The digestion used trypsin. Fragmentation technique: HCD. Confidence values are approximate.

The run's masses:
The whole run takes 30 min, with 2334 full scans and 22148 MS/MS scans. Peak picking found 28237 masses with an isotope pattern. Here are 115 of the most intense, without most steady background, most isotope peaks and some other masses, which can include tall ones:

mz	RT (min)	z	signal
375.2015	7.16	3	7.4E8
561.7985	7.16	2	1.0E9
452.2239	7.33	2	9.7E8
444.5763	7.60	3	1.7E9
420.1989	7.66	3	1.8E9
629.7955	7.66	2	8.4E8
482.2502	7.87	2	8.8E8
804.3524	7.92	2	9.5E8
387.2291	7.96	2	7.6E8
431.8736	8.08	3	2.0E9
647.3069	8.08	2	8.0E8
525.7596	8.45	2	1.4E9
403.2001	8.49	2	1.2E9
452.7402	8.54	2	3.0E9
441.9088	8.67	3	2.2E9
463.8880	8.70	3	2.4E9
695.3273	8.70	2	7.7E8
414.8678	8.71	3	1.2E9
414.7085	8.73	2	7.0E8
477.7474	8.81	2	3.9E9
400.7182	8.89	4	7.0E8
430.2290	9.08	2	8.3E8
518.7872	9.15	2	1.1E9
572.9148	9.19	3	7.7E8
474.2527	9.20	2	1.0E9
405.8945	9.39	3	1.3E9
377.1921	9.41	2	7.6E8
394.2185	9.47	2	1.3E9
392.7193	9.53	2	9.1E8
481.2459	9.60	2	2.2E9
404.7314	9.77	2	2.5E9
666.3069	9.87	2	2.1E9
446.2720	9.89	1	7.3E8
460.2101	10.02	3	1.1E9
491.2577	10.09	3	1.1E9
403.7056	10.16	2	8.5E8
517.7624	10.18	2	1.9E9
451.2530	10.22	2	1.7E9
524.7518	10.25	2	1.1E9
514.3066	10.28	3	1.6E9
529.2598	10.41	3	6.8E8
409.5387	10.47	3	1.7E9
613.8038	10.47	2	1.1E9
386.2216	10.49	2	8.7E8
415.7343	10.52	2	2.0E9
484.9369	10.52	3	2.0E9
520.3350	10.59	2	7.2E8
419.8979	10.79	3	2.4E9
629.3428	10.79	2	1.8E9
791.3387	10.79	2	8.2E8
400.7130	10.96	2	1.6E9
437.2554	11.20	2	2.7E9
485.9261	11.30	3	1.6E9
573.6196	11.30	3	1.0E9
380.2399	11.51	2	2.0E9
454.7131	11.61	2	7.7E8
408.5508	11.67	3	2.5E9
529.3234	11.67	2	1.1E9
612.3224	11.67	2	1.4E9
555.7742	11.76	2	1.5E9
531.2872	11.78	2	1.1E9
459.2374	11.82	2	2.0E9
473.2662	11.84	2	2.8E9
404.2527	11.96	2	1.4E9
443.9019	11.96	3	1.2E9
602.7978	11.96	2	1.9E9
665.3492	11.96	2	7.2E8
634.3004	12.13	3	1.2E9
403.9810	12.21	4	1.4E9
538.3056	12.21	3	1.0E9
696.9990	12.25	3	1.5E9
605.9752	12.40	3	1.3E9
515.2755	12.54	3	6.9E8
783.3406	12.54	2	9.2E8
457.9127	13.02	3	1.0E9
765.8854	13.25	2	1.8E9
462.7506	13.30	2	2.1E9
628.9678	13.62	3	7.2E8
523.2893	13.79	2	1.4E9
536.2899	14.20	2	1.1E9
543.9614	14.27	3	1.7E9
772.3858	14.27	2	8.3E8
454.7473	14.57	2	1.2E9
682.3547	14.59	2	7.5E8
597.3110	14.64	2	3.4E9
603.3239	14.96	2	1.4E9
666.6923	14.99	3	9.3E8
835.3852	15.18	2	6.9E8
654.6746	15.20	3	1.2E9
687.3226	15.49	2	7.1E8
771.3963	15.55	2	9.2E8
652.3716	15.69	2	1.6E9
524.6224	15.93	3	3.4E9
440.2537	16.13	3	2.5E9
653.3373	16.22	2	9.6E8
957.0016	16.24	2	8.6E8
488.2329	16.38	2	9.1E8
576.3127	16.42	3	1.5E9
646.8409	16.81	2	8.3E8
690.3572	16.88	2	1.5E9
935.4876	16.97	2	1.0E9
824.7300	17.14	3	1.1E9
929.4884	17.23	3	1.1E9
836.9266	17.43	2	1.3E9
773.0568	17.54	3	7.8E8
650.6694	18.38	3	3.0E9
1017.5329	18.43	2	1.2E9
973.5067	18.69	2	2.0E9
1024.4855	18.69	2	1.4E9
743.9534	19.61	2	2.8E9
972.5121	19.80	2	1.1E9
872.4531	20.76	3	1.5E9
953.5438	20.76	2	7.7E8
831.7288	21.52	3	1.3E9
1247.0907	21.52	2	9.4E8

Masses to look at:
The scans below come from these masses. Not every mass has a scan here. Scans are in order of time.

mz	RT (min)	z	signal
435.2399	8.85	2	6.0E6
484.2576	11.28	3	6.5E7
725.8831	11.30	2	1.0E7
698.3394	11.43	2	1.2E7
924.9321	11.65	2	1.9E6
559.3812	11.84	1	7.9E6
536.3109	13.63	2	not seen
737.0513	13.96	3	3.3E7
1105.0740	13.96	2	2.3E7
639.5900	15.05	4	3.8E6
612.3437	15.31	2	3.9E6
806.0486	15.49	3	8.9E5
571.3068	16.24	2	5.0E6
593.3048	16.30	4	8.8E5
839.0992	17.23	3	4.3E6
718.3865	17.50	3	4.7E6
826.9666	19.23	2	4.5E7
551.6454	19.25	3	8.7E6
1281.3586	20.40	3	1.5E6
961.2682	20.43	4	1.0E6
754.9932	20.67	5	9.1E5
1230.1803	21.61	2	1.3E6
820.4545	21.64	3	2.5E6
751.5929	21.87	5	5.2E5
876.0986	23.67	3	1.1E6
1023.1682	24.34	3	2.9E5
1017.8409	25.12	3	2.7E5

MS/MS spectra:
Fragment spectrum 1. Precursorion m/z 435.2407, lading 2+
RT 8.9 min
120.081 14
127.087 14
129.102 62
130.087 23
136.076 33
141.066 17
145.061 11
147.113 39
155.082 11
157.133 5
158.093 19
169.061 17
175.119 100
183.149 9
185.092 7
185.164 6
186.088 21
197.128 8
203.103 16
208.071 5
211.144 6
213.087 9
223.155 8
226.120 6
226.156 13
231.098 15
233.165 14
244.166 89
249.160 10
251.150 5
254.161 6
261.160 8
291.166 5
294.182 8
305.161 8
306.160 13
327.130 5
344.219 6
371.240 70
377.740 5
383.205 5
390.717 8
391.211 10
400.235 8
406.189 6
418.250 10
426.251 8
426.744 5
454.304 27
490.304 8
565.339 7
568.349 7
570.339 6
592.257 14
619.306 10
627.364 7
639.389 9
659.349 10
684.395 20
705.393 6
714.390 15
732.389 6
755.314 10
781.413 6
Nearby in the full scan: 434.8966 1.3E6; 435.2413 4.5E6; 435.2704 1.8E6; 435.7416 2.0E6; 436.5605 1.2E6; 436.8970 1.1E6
Best match: ANTEPIPK (confidence 95%)
Interpreted peaks:
y1 +K: 147.113
y2 +P: 244.166
y4 +PI: 454.304
y6 +TE: 684.395
b2 +AN: 186.088
y1-18: 129.102
y1-17: 130.087
y2-18: 226.156
y5-18: 565.339
y7-17: 781.413
y7-18(2+): 390.717
y7-17(2+): 391.211
b2-17: 169.061
a2: 158.093

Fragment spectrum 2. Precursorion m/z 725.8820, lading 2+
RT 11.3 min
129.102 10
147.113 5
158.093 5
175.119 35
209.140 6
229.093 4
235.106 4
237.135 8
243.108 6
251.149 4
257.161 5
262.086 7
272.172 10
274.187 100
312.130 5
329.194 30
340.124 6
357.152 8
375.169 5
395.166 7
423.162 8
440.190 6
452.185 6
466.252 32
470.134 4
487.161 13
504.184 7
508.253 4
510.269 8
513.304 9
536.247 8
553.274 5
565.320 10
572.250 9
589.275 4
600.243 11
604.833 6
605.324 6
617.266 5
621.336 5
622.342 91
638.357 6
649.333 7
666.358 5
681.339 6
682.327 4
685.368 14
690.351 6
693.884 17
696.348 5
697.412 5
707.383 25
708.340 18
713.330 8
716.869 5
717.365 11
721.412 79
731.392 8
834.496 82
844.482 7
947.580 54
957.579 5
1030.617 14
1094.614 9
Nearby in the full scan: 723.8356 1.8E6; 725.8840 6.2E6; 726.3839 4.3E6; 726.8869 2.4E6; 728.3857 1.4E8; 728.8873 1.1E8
Best match: AGNNM[Oxidation]LLVGVHGPR (confidence 99%)
Interpreted peaks:
y1 +R: 175.119
y2 +P: 272.172
y3 +G: 329.194
y4 +H: 466.252
y5 +V: 565.320
y6 +G: 622.342
y7 +V: 721.412
y8 +L: 834.496
y9 +L: 947.580
y10 +M[Oxidation]: 1094.614
y11(2+) +N: 604.833
b3 +AGN: 243.108
b4 +N: 357.152
b5 +M[Oxidation]: 504.184
b6 +L: 617.266
y1-17: 158.093
y10-64: 1030.617
b4-17: 340.124
b5-64: 440.190
b5-17: 487.161
b6-17: 600.243
b7-64: 666.358
b7-17: 713.330
b11-17(2+): 553.274
a6: 589.275
precursor-64(2+): 693.884
precursor-17(2+): 717.365
VH-28 internal: 209.140
NN internal: 229.093
VH internal: 237.135
NM[Oxidation] internal: 262.086
NM[Oxidation]L internal: 375.169

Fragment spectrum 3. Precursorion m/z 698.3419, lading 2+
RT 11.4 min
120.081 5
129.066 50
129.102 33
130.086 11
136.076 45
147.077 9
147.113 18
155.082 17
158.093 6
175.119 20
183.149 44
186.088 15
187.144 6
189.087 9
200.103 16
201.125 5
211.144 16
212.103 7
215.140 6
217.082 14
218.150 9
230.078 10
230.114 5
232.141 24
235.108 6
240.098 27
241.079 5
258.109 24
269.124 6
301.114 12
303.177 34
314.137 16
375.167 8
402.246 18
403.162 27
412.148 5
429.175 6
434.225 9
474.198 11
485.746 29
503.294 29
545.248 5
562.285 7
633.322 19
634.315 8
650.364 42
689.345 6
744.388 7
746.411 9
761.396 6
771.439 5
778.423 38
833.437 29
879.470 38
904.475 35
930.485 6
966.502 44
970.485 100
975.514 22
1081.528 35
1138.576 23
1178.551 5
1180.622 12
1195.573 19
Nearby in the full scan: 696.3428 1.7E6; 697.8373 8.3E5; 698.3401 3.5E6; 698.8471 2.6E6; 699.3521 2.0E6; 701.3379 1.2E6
Best match: EQYAASLAQSEAK (confidence 99%)
Interpreted peaks:
y1 +K: 147.113
y2 +A: 218.150
y4 +SE: 434.225
y5 +Q: 562.285
y6 +A: 633.322
y7 +L: 746.411
y8 +S: 833.437
y9 +A: 904.475
y10 +A: 975.514
y11 +Y: 1138.576
b2 +EQ: 258.109
y1-18: 129.102
y1-17: 130.086
y2-17: 201.125
b2-18: 240.098
b2-17: 241.079
b3-18: 403.162
b4-18: 474.198
a2: 230.114
Y immonium: 136.076
Another precursor seems to contribute: GAANDSTQFTVAGR (2+), giving b2 129.066, y1 175.119, b3 200.103, y2 232.141, y3 303.177, y4 402.246, b5 429.175, y5 503.294, y6 650.364, y7 778.423, y8 879.470, y9 966.502, y10 1081.528, y11 1195.573

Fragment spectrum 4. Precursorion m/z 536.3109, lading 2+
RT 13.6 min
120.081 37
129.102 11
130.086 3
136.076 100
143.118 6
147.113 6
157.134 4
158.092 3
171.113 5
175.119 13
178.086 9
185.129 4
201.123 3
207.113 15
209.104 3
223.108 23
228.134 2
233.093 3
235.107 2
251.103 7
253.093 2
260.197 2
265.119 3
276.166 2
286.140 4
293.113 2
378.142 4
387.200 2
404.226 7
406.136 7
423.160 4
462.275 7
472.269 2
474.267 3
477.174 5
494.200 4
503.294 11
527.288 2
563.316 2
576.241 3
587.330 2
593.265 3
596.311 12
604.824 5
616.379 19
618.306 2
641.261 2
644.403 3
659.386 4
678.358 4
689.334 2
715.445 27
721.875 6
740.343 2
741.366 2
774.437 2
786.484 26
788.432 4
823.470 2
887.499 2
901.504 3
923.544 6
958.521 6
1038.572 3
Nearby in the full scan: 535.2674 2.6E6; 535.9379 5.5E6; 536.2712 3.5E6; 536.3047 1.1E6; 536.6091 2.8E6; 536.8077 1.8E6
Best match: LGDAAAELAIK (confidence 90%)
Interpreted peaks:
y1 +K: 147.113
y2 +I: 260.197
y6: 644.403
y7 +A: 715.445
y8 +A: 786.484
y9 +D: 901.504
y10 +G: 958.521
b2 +LG: 171.113
b3 +D: 286.140
b8: 741.366
y1-18: 129.102
y1-17: 130.086
a2: 143.118

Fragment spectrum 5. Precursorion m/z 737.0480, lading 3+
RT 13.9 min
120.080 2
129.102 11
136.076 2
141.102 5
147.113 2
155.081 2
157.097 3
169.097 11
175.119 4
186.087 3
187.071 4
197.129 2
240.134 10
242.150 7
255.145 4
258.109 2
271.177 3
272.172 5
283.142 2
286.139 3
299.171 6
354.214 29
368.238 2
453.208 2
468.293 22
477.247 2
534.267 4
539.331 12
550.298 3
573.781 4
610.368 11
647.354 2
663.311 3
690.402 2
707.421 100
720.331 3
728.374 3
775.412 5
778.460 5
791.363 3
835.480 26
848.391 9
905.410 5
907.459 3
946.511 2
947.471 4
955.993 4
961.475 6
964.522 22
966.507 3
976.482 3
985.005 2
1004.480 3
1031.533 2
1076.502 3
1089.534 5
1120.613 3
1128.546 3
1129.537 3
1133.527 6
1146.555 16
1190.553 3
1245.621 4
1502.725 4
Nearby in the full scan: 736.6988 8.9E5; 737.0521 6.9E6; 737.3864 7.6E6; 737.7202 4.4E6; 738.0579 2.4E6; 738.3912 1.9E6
Best match: GAIGPPGPQGEQGVEGAPAAPVPR (confidence 99%)
Interpreted peaks:
y1 +R: 175.119
y2 +P: 272.172
y4 +PV: 468.293
y5 +A: 539.331
y6 +A: 610.368
y7 +P: 707.421
y7(2+): 354.214
y8 +A: 778.460
y9 +G: 835.480
y10 +E: 964.522
y12 +GV: 1120.613
y19(2+): 907.459
y20(2+) +P: 955.993
b3 +GAI: 242.150
b4 +G: 299.171
b7 +PPG: 550.298
b8 +P: 647.354
b9 +Q: 775.412
b11 +GE: 961.475
b12 +Q: 1089.534
b13 +G: 1146.555
b14 +V: 1245.621
b17 +EGA: 1502.725
y2-17: 255.145
y10-18: 946.511
y20-17(2+): 947.471
b13-18: 1128.546
b13-17: 1129.537
a4: 271.177
GV-28 internal: 129.102
AP-28 internal: 141.102
GP internal: 155.081
GV internal: 157.097
AP internal: 169.097
QG internal: 186.087
GE internal: 187.071
PV internal: 197.129
APA internal: 240.134
EQ internal: 258.109
GPQ internal: 283.142
GVE internal: 286.139
PPGPQ internal: 477.247
PPGPQG internal: 534.267

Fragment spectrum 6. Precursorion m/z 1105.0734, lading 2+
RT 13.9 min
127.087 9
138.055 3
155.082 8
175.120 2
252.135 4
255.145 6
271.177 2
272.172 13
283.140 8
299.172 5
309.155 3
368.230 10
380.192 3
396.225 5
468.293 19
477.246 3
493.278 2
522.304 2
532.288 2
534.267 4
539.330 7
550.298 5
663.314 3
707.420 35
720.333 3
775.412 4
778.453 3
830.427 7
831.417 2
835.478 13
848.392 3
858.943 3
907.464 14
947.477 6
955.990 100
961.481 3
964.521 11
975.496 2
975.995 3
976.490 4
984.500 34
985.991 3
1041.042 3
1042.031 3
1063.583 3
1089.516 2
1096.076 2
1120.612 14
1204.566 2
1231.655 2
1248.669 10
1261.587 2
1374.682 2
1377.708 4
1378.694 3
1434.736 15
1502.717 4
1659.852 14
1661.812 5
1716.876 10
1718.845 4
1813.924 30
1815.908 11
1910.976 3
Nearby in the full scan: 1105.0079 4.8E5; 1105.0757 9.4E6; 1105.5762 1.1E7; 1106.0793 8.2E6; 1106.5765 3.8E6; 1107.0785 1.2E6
Same neutral mass as scan 5, in a different charge state and at about the same time. Shared peaks include that scan's y5, y7, y8, y9, y10, y12, y19(2+) and y20(2+).
Best match: GAIGPPGPQGEQGVEGAPAAPVPR (confidence 99%)
Interpreted peaks:
y1 +R: 175.120
y2 +P: 272.172
y4 +PV: 468.293
y5 +A: 539.330
y7 +PA: 707.420
y8 +A: 778.453
y9 +G: 835.478
y10 +E: 964.521
y11 +V: 1063.583
y12 +G: 1120.612
y13 +Q: 1248.669
y14 +E: 1377.708
y15 +G: 1434.736
y17 +PQ: 1659.852
y17(2+): 830.427
y18 +G: 1716.876
y18(2+): 858.943
y19 +P: 1813.924
y19(2+): 907.464
y20 +P: 1910.976
y20(2+): 955.990
y21(2+) +G: 984.500
y22(2+) +I: 1041.042
b4: 299.172
b5 +P: 396.225
b6 +P: 493.278
b7 +G: 550.298
b9 +PQ: 775.412
b11 +GE: 961.481
b17: 1502.717
y2-17: 255.145
y5-17: 522.304
y13-17: 1231.655
y21-18(2+): 975.496
y21-17(2+): 975.995
b7-18: 532.288
a4: 271.177
a5: 368.230
precursor-18(2+): 1096.076
GP-28 internal: 127.087
GP internal: 155.082
GPP internal: 252.135
GPQ internal: 283.140
GPPG internal: 309.155
PGPQ internal: 380.192
PPGPQ internal: 477.246
PPGPQG internal: 534.267
y21-17(2+) isotope: 976.490

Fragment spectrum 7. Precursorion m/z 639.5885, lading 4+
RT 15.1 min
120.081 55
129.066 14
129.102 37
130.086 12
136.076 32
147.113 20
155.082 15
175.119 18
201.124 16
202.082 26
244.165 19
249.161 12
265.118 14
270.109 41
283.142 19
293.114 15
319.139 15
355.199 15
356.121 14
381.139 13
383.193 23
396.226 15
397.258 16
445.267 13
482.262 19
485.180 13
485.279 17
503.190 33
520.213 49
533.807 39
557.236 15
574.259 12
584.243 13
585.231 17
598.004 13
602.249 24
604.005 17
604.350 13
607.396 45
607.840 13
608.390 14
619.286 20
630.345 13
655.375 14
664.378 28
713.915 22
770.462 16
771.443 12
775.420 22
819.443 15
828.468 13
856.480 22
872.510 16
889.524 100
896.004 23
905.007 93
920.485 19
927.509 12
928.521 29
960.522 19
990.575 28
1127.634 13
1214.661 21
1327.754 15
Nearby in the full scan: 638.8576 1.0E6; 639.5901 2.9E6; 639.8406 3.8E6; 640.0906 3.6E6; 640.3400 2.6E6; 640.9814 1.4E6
Best match: SNGNFVQPGDLVLSHTPGQPLHIK (confidence 99%)
Interpreted peaks:
y1 +K: 147.113
y3 +HI: 397.258
y5 +PL: 607.396
y8 +PGQ: 889.524
y8(2+): 445.267
y9 +T: 990.575
y10 +H: 1127.634
y11 +S: 1214.661
y11(2+): 607.840
y12 +L: 1327.754
y12(2+): 664.378
y13(2+) +V: 713.915
y14(2+) +L: 770.462
y16(2+) +GD: 856.480
y17(2+) +P: 905.007
b2 +SN: 202.082
b5 +GNF: 520.213
b6 +V: 619.286
y1-18: 129.102
y1-17: 130.086
y8-17: 872.510
y12-18(2+): 655.375
y15-17(2+): 819.443
y17-18(2+): 896.004
y18-17(2+): 960.522
b4-17: 356.121
b5-17: 503.190
b6-17: 602.249
PG internal: 155.082
LS internal: 201.124
PGD internal: 270.109
QPG internal: 283.142
GNF internal: 319.139
PGDL internal: 383.193
GQPL internal: 396.226
PGDLV internal: 482.262
F immonium: 120.081

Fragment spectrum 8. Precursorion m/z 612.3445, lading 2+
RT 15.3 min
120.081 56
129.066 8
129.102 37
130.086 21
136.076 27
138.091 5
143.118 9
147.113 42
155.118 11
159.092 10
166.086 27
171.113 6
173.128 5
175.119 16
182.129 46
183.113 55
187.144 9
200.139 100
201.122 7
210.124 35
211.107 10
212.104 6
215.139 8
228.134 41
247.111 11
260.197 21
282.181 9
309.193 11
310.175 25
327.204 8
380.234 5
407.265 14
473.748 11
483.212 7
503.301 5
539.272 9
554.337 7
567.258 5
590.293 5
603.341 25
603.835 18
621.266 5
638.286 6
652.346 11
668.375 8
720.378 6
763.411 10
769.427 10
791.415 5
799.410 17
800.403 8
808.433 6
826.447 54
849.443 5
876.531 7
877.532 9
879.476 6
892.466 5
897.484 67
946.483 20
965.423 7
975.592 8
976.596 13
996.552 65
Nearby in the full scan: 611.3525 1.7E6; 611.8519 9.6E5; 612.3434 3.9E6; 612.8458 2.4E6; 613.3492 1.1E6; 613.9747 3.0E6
Best match: QVVAGTNFFIK (confidence 99%)
Interpreted peaks:
y1 +K: 147.113
y2 +I: 260.197
y3 +F: 407.265
y4 +F: 554.337
y5 +N: 668.375
y6 +T: 769.427
y7 +G: 826.447
y8 +A: 897.484
y9 +V: 996.552
b2 +QV: 228.134
b3 +V: 327.204
y1-18: 129.102
y1-17: 130.086
y7-18: 808.433
y8-18: 879.476
b2-18: 210.124
b2-17: 211.107
b3-18: 309.193
b3-17: 310.175
b7-18: 652.346
b8-18: 799.410
b9-18: 946.483
a2: 200.139
precursor-18(2+): 603.341
precursor-17(2+): 603.835
AG internal: 129.066
VA-28 internal: 143.118
VA internal: 171.113
F immonium: 120.081

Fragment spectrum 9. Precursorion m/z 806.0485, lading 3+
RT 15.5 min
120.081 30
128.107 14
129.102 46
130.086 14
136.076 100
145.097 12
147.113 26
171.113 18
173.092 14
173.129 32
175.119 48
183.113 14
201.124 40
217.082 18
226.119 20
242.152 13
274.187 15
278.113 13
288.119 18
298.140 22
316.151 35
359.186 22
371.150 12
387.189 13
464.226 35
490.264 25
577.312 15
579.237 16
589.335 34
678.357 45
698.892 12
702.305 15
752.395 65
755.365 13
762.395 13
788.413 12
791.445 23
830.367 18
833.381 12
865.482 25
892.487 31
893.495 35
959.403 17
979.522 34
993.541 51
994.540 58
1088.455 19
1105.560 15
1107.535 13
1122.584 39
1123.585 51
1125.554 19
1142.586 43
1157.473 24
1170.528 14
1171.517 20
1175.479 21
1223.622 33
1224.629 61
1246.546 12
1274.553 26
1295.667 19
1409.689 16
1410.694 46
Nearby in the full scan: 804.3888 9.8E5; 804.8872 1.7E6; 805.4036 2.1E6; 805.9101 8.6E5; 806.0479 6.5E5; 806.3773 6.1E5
Best match: SAEREEQEESVYNLYVSEVR (confidence 99%)
Interpreted peaks:
y1 +R: 175.119
y2 +V: 274.187
y4 +SE: 490.264
y5 +V: 589.335
y6 +Y: 752.395
y7 +L: 865.482
y8 +N: 979.522
y9 +Y: 1142.586
b3 +SAE: 288.119
b6 +REE: 702.305
b7 +Q: 830.367
b8 +E: 959.403
b9 +E: 1088.455
b10 +S: 1175.479
b11 +V: 1274.553
y9-17: 1125.554
y10-17: 1224.629
b10-18: 1157.473
b10-18(2+): 579.237
ESV-18 internal: 298.140
ESV internal: 316.151
Y immonium: 136.076

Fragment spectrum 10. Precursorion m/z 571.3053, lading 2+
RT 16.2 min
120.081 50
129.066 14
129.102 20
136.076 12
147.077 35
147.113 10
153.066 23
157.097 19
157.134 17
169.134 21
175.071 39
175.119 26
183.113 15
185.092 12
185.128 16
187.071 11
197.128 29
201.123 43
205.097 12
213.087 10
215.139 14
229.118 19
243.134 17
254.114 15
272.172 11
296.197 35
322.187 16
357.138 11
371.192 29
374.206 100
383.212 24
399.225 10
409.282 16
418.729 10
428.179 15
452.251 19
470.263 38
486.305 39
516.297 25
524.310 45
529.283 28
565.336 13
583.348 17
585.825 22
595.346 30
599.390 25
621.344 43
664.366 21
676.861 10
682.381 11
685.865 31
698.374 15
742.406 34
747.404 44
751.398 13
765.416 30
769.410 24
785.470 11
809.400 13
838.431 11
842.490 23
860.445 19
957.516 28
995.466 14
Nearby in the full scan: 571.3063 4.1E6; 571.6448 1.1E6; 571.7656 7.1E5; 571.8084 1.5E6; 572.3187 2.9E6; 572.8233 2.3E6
Best match: SPDGWLPLTR (confidence 99%)
Interpreted peaks:
y1 +R: 175.119
y4 +PLT: 486.305
y5 +L: 599.390
y6 +W: 785.470
y7 +G: 842.490
y8 +D: 957.516
b2 +SP: 185.092
b4 +DG: 357.138
a2: 157.097

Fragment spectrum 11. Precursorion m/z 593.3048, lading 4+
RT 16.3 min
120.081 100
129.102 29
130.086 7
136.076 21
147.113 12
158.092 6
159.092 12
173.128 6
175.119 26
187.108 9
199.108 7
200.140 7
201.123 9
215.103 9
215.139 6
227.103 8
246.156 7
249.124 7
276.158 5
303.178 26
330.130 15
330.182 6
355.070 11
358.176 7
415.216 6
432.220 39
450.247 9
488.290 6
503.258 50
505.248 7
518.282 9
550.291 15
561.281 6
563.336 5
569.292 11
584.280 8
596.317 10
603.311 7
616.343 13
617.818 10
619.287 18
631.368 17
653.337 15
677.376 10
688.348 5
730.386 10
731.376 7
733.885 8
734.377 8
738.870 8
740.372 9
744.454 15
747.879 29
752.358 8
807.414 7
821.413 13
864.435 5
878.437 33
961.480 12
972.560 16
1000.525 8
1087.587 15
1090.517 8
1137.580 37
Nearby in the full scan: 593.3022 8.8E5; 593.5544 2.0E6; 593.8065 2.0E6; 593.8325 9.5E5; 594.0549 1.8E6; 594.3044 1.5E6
Best match: QNLFTTWSHHLQQANIQFR selected as M+1 (confidence 35%)
Interpreted peaks:
y1 +R: 175.119
y3 +QF: 450.247
y4 +I: 563.336
y5 +N: 677.376
b4: 503.258
y1-17: 158.092
F immonium: 120.081
W immonium: 159.092

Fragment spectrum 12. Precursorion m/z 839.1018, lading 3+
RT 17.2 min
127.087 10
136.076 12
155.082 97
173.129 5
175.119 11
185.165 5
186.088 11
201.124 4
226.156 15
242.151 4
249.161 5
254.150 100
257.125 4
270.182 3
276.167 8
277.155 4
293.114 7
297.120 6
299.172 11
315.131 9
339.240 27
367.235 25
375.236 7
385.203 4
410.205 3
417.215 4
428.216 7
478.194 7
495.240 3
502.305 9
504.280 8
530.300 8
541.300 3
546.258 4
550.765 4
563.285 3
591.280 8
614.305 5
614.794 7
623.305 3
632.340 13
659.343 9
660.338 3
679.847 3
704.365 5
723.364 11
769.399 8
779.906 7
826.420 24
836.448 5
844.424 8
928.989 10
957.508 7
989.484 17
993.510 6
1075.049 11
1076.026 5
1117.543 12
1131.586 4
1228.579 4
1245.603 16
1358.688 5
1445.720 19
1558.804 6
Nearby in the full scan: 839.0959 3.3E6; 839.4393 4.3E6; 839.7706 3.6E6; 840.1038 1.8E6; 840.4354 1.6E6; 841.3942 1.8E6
Best match: PGVIYEGQLISIQQYGHQEVTR (confidence 99%)
Interpreted peaks:
y1 +R: 175.119
y2 +T: 276.167
y3 +V: 375.236
y4 +E: 504.280
y5 +Q: 632.340
y6 +H: 769.399
y6(2+): 385.203
y7 +G: 826.420
y8 +Y: 989.484
y9 +Q: 1117.543
y10 +Q: 1245.603
y10(2+): 623.305
y11 +I: 1358.688
y11(2+): 679.847
y12 +S: 1445.720
y12(2+): 723.364
y13 +I: 1558.804
y13(2+): 779.906
y14(2+) +L: 836.448
y16(2+) +GQ: 928.989
y17(2+) +E: 993.510
y18(2+) +Y: 1075.049
y19(2+) +I: 1131.586
b2 +PG: 155.082
b3 +V: 254.150
b4 +I: 367.235
b5 +Y: 530.300
b6 +E: 659.343
b8 +GQ: 844.424
b9 +L: 957.508
y9-17(2+): 550.765
y10-17: 1228.579
y10-18(2+): 614.305
y10-17(2+): 614.794
a2: 127.087
a3: 226.156
a4: 339.240
a5: 502.305
IS-28 internal: 173.129
GQ internal: 186.088
IS internal: 201.124
QL internal: 242.151
IY-28 internal: 249.161
QQ internal: 257.125
GVI internal: 270.182
IY internal: 277.155
YE internal: 293.114
EGQ-18 internal: 297.120
GQL internal: 299.172
EGQ internal: 315.131
EGQL internal: 428.216
YEGQ internal: 478.194
Y immonium: 136.076

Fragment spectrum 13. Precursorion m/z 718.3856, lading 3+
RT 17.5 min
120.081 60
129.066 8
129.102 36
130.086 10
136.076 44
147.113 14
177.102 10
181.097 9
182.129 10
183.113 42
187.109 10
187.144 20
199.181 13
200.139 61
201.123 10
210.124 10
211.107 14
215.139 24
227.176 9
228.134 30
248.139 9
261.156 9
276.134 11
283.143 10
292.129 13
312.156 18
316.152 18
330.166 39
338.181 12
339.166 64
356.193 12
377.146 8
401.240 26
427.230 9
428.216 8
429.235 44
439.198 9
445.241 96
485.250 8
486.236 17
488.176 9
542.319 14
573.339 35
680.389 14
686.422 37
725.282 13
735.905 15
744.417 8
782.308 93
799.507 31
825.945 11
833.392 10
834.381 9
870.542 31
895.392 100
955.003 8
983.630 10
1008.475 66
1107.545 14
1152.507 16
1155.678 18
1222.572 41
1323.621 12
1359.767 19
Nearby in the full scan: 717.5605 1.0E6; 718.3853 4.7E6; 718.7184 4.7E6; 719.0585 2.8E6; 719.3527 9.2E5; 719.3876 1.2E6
Best match: QVQFYQGFGDLAILKPSNK (confidence 99%)
Interpreted peaks:
y1 +K: 147.113
y2 +N: 261.156
y4 +PS: 445.241
y5 +K: 573.339
y6 +L: 686.422
y7 +I: 799.507
y8 +A: 870.542
y9 +L: 983.630
y11 +GD: 1155.678
y13 +GF: 1359.767
y13(2+): 680.389
y14(2+) +Q: 744.417
y15(2+) +Y: 825.945
b2 +QV: 228.134
b3 +Q: 356.193
y1-18: 129.102
y1-17: 130.086
y4-18: 427.230
y4-17: 428.216
y14-17(2+): 735.905
y17-17(2+): 955.003
b2-18: 210.124
b2-17: 211.107
b3-18: 338.181
b3-17: 339.166
b4-18: 485.250
b4-17: 486.236
b7-18: 833.392
b7-17: 834.381
b10-18: 1152.507
a2: 200.139
IL-28 internal: 199.181
IL internal: 227.176
QF-28 internal: 248.139
QF internal: 276.134
YQ internal: 292.129
GFGD internal: 377.146
QFY internal: 439.198
F immonium: 120.081
Y immonium: 136.076

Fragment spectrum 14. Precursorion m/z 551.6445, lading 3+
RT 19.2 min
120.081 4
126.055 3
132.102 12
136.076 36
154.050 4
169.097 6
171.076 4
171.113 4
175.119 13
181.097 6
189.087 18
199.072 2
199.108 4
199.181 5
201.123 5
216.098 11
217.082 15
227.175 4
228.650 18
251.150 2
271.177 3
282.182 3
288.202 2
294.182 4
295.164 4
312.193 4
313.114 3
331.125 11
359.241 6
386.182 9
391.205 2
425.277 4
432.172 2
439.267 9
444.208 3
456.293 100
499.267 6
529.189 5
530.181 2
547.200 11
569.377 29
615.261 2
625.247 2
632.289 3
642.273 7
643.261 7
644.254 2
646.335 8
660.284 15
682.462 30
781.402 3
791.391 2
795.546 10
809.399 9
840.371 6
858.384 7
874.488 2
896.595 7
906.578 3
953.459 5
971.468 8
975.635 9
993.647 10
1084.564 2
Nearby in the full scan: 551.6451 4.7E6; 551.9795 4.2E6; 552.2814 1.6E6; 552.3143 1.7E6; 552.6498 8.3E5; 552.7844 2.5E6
Best match: SENTDIPTLLIPAIR (confidence 99%)
Interpreted peaks:
y1 +R: 175.119
y2 +I: 288.202
y3 +A: 359.241
y4 +P: 456.293
y4(2+): 228.650
y5 +I: 569.377
y6 +L: 682.462
y7 +L: 795.546
y8 +T: 896.595
y9 +P: 993.647
b2 +SE: 217.082
b3 +N: 331.125
b4 +T: 432.172
b5 +D: 547.200
b6 +I: 660.284
b8 +PT: 858.384
b9 +L: 971.468
y2-17: 271.177
y4-17: 439.267
y9-18: 975.635
b2-18: 199.072
b3-18: 313.114
b5-18: 529.189
b6-18: 642.273
b6-17: 643.261
b8-18: 840.371
b9-18: 953.459
a2: 189.087
a6: 632.289
PA internal: 169.097
PT-28 internal: 171.113
PT-18 internal: 181.097
PT internal: 199.108
LL-28 internal: 199.181
NT internal: 216.098
LL internal: 227.175
IPA internal: 282.182
IPT-18 internal: 294.182
IPT internal: 312.193
IPTL internal: 425.277
NTDI internal: 444.208

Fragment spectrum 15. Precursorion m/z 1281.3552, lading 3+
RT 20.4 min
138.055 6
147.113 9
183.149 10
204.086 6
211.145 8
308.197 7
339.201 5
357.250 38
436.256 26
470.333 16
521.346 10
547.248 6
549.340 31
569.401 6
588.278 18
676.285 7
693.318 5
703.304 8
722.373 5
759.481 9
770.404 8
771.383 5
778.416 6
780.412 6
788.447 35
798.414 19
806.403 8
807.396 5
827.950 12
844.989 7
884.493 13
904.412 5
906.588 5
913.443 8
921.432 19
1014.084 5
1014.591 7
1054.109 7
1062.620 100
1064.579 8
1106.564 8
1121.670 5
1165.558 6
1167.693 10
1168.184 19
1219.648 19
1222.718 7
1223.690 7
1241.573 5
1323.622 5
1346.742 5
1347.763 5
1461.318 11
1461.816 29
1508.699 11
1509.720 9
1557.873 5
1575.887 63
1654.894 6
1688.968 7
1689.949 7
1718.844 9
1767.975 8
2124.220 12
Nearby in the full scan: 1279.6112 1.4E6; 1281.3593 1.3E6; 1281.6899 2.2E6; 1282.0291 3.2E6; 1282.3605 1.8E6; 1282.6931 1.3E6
Best match: LSSSFGNLDPFGTGQPLPPLQIPQQTSQHSIVLPLK (confidence 90%)
Interpreted peaks:
y1 +K: 147.113
y3 +PL: 357.250
y4 +L: 470.333
y5 +V: 569.401
y8 +HSI: 906.588
y10 +SQ: 1121.670
y11 +T: 1222.718
y14 +PQQ: 1575.887
y14(2+): 788.447
y15 +I: 1688.968
y15(2+): 844.989
y18(2+) +PLQ: 1014.084
y19 +P: 2124.220
y19(2+): 1062.620
y21(2+) +PL: 1167.693
y27(2+): 1461.318
b7: 693.318
b8 +L: 806.403
b9 +D: 921.432
b11 +PF: 1165.558
b13 +GT: 1323.622
b15 +GQ: 1508.699
b17 +PL: 1718.844
y13-17: 1461.816
y14-18: 1557.873
y19-17(2+): 1054.109
b9-17: 904.412
PL-28 internal: 183.149
PL internal: 211.145
PLP internal: 308.197
QPL internal: 339.201
QPLP internal: 436.256
PPLQI internal: 549.340
PFGTGQ internal: 588.278
y18(2+) isotope: 1014.591

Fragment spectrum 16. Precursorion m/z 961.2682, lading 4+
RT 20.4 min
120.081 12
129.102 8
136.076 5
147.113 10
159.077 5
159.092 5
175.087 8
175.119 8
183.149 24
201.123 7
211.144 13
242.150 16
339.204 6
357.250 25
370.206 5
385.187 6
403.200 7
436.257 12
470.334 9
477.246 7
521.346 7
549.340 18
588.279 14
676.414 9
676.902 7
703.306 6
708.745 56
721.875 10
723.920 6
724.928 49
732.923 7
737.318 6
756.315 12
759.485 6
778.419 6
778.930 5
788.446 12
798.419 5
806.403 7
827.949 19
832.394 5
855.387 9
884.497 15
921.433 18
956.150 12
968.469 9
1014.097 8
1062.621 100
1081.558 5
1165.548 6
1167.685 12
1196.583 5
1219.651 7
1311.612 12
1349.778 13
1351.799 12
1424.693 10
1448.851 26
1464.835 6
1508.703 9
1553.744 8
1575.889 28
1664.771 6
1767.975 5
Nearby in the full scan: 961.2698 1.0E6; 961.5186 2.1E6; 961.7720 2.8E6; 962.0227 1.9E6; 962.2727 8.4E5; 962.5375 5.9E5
The same neutral mass as scan 15, in a different charge state and at about the same time. Shared peaks include that scan's b15, y1, y3, y4, y14, y14(2+), y19(2+) and y21(2+).
Best match: LSSSFGNLDPFGTGQPLPPLQIPQQTSQHSIVLPLK (confidence 90%)
Interpreted peaks:
y1 +K: 147.113
y3 +PL: 357.250
y4 +L: 470.334
y14: 1575.889
y14(2+): 788.446
y19(2+): 1062.621
y19(3+): 708.745
y21(2+) +PL: 1167.685
b2 +LS: 201.123
b8: 806.403
b9 +D: 921.433
b11 +PF: 1165.548
b15: 1508.703
y1-18: 129.102
QPL internal: 339.204
PFGT internal: 403.200
QPLP internal: 436.257
PPLQI internal: 549.340
PFGTGQ internal: 588.279
F immonium: 120.081

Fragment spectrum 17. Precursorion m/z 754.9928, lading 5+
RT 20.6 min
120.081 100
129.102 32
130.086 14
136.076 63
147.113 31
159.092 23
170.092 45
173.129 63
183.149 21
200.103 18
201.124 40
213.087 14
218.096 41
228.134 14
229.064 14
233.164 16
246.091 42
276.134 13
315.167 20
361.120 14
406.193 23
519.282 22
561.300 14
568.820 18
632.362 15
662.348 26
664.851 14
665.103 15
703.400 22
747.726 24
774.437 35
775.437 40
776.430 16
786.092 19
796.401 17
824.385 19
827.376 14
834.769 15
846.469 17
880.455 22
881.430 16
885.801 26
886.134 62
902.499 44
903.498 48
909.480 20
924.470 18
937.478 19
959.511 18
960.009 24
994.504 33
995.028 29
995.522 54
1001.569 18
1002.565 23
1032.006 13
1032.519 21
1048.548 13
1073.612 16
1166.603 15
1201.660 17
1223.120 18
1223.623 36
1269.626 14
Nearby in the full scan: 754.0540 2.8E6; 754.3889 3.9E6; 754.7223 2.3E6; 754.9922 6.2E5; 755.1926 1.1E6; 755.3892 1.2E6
Best match: YDREFLLGFQFIFASM[Oxidation]QKPEGLPHITDVVLDK selected as M+1 (confidence 45%) / YDREFLLGFQFIFASMQKP[Oxidation]EGLPHITDVVLDK selected as M+1 (confidence 10%)
Interpreted peaks (best match):
y1 +K: 147.113
y10(2+): 568.820
y20(3+): 747.726
b7: 937.478
b8 +G: 994.504
b10 +FQ: 1269.626
y1-18: 129.102
y1-17: 130.086
y17-18(2+): 959.511
y17-17(2+): 960.009
a7: 909.480
F immonium: 120.081
Y immonium: 136.076

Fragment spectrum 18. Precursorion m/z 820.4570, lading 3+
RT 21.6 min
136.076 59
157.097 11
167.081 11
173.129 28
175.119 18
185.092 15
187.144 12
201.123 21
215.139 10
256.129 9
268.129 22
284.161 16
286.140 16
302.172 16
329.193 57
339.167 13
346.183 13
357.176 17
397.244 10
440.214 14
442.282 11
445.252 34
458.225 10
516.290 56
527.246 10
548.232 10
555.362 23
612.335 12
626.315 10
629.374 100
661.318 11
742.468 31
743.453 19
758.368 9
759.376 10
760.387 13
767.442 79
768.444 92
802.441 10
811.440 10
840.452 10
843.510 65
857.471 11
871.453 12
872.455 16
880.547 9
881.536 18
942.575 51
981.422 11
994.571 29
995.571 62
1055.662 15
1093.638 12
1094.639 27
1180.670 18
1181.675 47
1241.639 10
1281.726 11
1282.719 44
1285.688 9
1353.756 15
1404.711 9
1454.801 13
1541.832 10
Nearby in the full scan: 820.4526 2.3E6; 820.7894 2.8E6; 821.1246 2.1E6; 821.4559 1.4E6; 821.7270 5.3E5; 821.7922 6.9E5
Best match: SITLTNLNPGTEYIVTIIAVNGR (confidence 99%)
Interpreted peaks:
y1 +R: 175.119
y3 +NG: 346.183
y4 +V: 445.252
y5 +A: 516.290
y6 +I: 629.374
y7 +I: 742.468
y8 +T: 843.510
y9 +V: 942.575
y10 +I: 1055.662
b2 +SI: 201.123
b3 +T: 302.172
b8: 857.471
b12: 1241.639
b13 +Y: 1404.711
b3-18: 284.161
b4-18: 397.244
b6-18: 612.335
b8-17: 840.452
a2: 173.129
PGT internal: 256.129
PGTEY internal: 548.232
PGTEYI internal: 661.318
Y immonium: 136.076

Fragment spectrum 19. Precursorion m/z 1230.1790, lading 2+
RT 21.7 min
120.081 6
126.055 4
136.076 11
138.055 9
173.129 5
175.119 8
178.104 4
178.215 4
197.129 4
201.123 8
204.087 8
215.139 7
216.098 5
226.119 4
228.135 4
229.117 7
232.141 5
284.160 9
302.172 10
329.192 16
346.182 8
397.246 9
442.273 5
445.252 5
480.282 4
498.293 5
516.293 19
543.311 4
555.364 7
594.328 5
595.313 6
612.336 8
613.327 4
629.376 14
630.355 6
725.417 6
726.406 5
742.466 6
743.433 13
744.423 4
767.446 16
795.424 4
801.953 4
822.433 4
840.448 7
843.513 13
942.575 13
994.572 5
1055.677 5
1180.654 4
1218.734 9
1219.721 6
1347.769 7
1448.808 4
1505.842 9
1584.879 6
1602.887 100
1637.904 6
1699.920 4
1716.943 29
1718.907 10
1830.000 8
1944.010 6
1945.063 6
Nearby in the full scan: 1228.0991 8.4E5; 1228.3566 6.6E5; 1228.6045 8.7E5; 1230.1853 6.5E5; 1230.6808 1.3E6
Same neutral mass as scan 18, in a different charge state and at about the same time. The peaks in common include scan 18's y1, y3, y4, y6, y7, y8, y9 and y10.
Best match: SITLTNLNPGTEYIVTIIAVNGR (confidence 99%)
Interpreted peaks:
y1 +R: 175.119
y2 +G: 232.141
y3 +N: 346.182
y4 +V: 445.252
y6 +IA: 629.376
y7 +I: 742.466
y8 +T: 843.513
y9 +V: 942.575
y10 +I: 1055.677
y11 +Y: 1218.734
y12 +E: 1347.769
y13 +T: 1448.808
y14 +G: 1505.842
y15 +P: 1602.887
y15(2+): 801.953
y16 +N: 1716.943
y17 +L: 1830.000
b2 +SI: 201.123
b3 +T: 302.172
b5 +LT: 516.293
b6 +N: 630.355
b7 +L: 743.433
y14-18(2+): 744.423
y15-18: 1584.879
b3-18: 284.160
b4-18: 397.246
b5-18: 498.293
b6-18: 612.336
b6-17: 613.327
b7-18: 725.417
b7-17: 726.406
b8-17: 840.448
b16-18: 1699.920
a2: 173.129
IT-18 internal: 197.129
IT internal: 215.139
TN internal: 216.098
NL internal: 228.135
Y immonium: 136.076

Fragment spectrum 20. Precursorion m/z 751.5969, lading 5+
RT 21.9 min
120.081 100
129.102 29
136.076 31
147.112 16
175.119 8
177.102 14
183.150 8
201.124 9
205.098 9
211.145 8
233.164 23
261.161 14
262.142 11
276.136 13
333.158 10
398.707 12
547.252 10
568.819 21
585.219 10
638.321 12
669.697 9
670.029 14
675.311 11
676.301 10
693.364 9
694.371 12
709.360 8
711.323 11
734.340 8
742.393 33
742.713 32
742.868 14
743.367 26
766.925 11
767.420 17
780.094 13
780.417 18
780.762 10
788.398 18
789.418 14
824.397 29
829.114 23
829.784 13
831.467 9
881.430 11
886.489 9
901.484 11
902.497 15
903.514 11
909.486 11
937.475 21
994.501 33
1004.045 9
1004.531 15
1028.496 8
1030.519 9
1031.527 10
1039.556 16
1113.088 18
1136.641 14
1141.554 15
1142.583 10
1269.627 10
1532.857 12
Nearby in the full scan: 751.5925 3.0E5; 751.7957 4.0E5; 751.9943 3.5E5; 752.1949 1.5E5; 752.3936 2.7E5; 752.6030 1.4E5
Best match: YDREFLLGFQFIFASMQKPEGLPHITDVVLDK (confidence 90%)
Interpreted peaks:
y1 +K: 147.112
y2 +D: 262.142
y10: 1136.641
y10(2+): 568.819
y14: 1532.857
y14(2+): 766.925
y18(2+): 1004.045
y18(3+): 669.697
y19(2+) +A: 1039.556
y19(3+): 693.364
y20(2+) +F: 1113.088
y20(3+): 742.393
y21(3+) +I: 780.094
y22(3+) +F: 829.114
b5: 711.323
b6 +L: 824.397
b7 +L: 937.475
b8 +G: 994.501
b9 +F: 1141.554
b10 +Q: 1269.627
y1-18: 129.102
y16-17(2+): 886.489
a7: 909.486
GF-28 internal: 177.102
LP-28 internal: 183.150
GF internal: 205.098
LP internal: 211.145
FL-28 internal: 233.164
FL internal: 261.161
FQ internal: 276.136
GFQ internal: 333.158
F immonium: 120.081
Y immonium: 136.076
y18(3+) isotope: 670.029
y14(2+) isotope: 767.420

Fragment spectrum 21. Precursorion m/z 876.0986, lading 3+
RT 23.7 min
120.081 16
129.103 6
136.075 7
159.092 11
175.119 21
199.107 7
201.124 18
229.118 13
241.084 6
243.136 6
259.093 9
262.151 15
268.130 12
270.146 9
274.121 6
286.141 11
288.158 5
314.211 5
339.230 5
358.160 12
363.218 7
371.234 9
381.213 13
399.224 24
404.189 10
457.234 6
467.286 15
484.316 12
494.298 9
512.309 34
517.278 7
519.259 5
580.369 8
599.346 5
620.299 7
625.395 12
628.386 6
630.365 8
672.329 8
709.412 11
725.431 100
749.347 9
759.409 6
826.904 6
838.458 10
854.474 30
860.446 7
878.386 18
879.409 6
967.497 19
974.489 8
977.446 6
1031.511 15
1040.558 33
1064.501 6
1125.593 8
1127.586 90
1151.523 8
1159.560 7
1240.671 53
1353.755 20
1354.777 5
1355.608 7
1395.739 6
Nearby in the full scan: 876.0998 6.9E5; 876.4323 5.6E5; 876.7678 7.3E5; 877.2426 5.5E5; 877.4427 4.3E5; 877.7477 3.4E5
Best match: SSLLWSWLPSIGFSSVEETAADSR selected as M+1 (confidence 99%)
Interpreted peaks:
y1 +R: 175.119
y2 +S: 262.151
y5 +AAD: 519.259
y6 +T: 620.299
y7 +E: 749.347
y8 +E: 878.386
y9 +V: 977.446
y10 +S: 1064.501
y11 +S: 1151.523
y13 +GF: 1355.608
y16(2+) +PSI: 826.904
b3 +SSL: 288.158
b7: 860.446
b3-18: 270.146
F immonium: 120.081
W immonium: 159.092

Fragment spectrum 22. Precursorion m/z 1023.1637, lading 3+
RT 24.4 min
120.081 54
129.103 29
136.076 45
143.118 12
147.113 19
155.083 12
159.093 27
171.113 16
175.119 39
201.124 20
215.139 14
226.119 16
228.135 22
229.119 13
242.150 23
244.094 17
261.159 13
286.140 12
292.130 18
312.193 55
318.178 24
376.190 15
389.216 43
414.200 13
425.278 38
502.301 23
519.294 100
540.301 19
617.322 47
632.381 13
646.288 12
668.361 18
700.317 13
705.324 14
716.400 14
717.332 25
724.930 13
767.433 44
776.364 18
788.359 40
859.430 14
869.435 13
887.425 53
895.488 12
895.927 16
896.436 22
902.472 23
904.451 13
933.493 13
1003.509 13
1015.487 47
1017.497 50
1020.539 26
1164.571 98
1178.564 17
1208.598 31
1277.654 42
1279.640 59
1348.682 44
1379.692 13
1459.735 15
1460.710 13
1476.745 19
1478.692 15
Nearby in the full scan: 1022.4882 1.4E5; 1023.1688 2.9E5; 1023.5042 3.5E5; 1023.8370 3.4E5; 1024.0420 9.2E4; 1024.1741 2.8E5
Best match: LGEAM[Oxidation]QAAVQYQDGLQAIFDWVDIAGNK (confidence 99%)
Interpreted peaks:
y1 +K: 147.113
y2 +N: 261.159
y3 +G: 318.178
y4 +A: 389.216
y5 +I: 502.301
y6 +D: 617.322
y7 +V: 716.400
y8 +W: 902.472
y9 +D: 1017.497
y10 +F: 1164.571
y11 +I: 1277.654
y12 +A: 1348.682
y13 +Q: 1476.745
b2 +LG: 171.113
b6: 646.288
b7 +A: 717.332
b8 +A: 788.359
b9 +V: 887.425
b10 +Q: 1015.487
b11 +Y: 1178.564
y1-18: 129.103
y13-17: 1459.735
b9-18: 869.435
a2: 143.118
a9: 859.430
DI-28 internal: 201.124
VQ internal: 228.135
DI internal: 229.119
LQ internal: 242.150
QD internal: 244.094
DGL internal: 286.140
QY internal: 292.130
IFD internal: 376.190
QDGL internal: 414.200
F immonium: 120.081
Y immonium: 136.076
W immonium: 159.093

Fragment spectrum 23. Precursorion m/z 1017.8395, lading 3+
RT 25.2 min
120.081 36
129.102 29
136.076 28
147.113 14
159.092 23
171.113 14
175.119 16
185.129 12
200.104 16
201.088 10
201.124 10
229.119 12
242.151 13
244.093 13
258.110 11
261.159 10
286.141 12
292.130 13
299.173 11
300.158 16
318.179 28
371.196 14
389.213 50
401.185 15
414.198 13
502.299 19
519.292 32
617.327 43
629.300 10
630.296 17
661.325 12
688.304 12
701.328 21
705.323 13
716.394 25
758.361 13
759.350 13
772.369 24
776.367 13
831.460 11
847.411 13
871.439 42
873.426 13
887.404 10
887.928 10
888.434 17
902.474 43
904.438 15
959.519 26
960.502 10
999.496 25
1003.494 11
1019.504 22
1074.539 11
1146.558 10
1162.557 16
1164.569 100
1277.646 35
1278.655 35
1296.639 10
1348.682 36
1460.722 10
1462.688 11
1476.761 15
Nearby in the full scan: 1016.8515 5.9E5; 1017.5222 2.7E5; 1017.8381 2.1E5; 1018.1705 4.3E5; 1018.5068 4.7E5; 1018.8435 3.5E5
Against scan 22, this peptide measures about 15.97 Da lighter. Shared peaks include scan 22's y5, y6, y7, y8, y10, y11, y12 and y13. Shifted by that mass: scan 22's b8 to 772.369, b9 to 871.439, b10 to 999.496.
Best match: LGEAMQAAVQYQDGLQAIFDWVDIAGNK (confidence 99%)
Interpreted peaks:
y1 +K: 147.113
y2 +N: 261.159
y3 +G: 318.179
y4 +A: 389.213
y5 +I: 502.299
y6 +D: 617.327
y7 +V: 716.394
y8 +W: 902.474
y10 +FD: 1164.569
y11 +I: 1277.646
y12 +A: 1348.682
y13 +Q: 1476.761
b2 +LG: 171.113
b3 +E: 300.158
b4 +A: 371.196
b6 +MQ: 630.296
b7 +A: 701.328
b8 +A: 772.369
b9 +V: 871.439
b10 +Q: 999.496
b11 +Y: 1162.557
b14 +QDG: 1462.688
y1-18: 129.102
y10-18: 1146.558
y27-18(2+): 1460.722
AI internal: 185.129
QA internal: 200.104
EA internal: 201.088
DI-28 internal: 201.124
DI internal: 229.119
LQ internal: 242.151
QD internal: 244.093
GEA internal: 258.110
DGL internal: 286.141
QY internal: 292.130
AVQ internal: 299.173
DWV internal: 401.185
QDGL internal: 414.198
F immonium: 120.081
Y immonium: 136.076
W immonium: 159.092
y11 isotope: 1278.655

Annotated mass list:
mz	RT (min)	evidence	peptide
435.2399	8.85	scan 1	ANTEPIPK
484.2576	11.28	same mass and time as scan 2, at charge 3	AGNNM[Oxidation]LLVGVHGPR
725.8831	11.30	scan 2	AGNNM[Oxidation]LLVGVHGPR
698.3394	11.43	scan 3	EQYAASLAQSEAK
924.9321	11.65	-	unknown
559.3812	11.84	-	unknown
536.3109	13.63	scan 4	LGDAAAELAIK
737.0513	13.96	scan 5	GAIGPPGPQGEQGVEGAPAAPVPR
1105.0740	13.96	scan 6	GAIGPPGPQGEQGVEGAPAAPVPR
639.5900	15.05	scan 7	SNGNFVQPGDLVLSHTPGQPLHIK
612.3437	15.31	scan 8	QVVAGTNFFIK
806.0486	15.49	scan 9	SAEREEQEESVYNLYVSEVR
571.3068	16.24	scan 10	SPDGWLPLTR
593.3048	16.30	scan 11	QNLFTTWSHHLQQANIQFR selected as M+1 (only a guess)
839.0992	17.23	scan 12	PGVIYEGQLISIQQYGHQEVTR
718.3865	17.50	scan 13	QVQFYQGFGDLAILKPSNK
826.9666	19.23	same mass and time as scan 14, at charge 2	SENTDIPTLLIPAIR
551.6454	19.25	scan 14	SENTDIPTLLIPAIR
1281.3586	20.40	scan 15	LSSSFGNLDPFGTGQPLPPLQIPQQTSQHSIVLPLK
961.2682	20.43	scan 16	LSSSFGNLDPFGTGQPLPPLQIPQQTSQHSIVLPLK
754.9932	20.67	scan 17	YDREFLLGFQFIFASM[Oxidation]QKPEGLPHITDVVLDK selected as M+1 (only a guess)
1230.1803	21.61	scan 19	SITLTNLNPGTEYIVTIIAVNGR
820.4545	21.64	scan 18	SITLTNLNPGTEYIVTIIAVNGR
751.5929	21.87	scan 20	YDREFLLGFQFIFASMQKPEGLPHITDVVLDK
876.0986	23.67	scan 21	SSLLWSWLPSIGFSSVEETAADSR selected as M+1
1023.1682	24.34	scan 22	LGEAM[Oxidation]QAAVQYQDGLQAIFDWVDIAGNK
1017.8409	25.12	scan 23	LGEAMQAAVQYQDGLQAIFDWVDIAGNK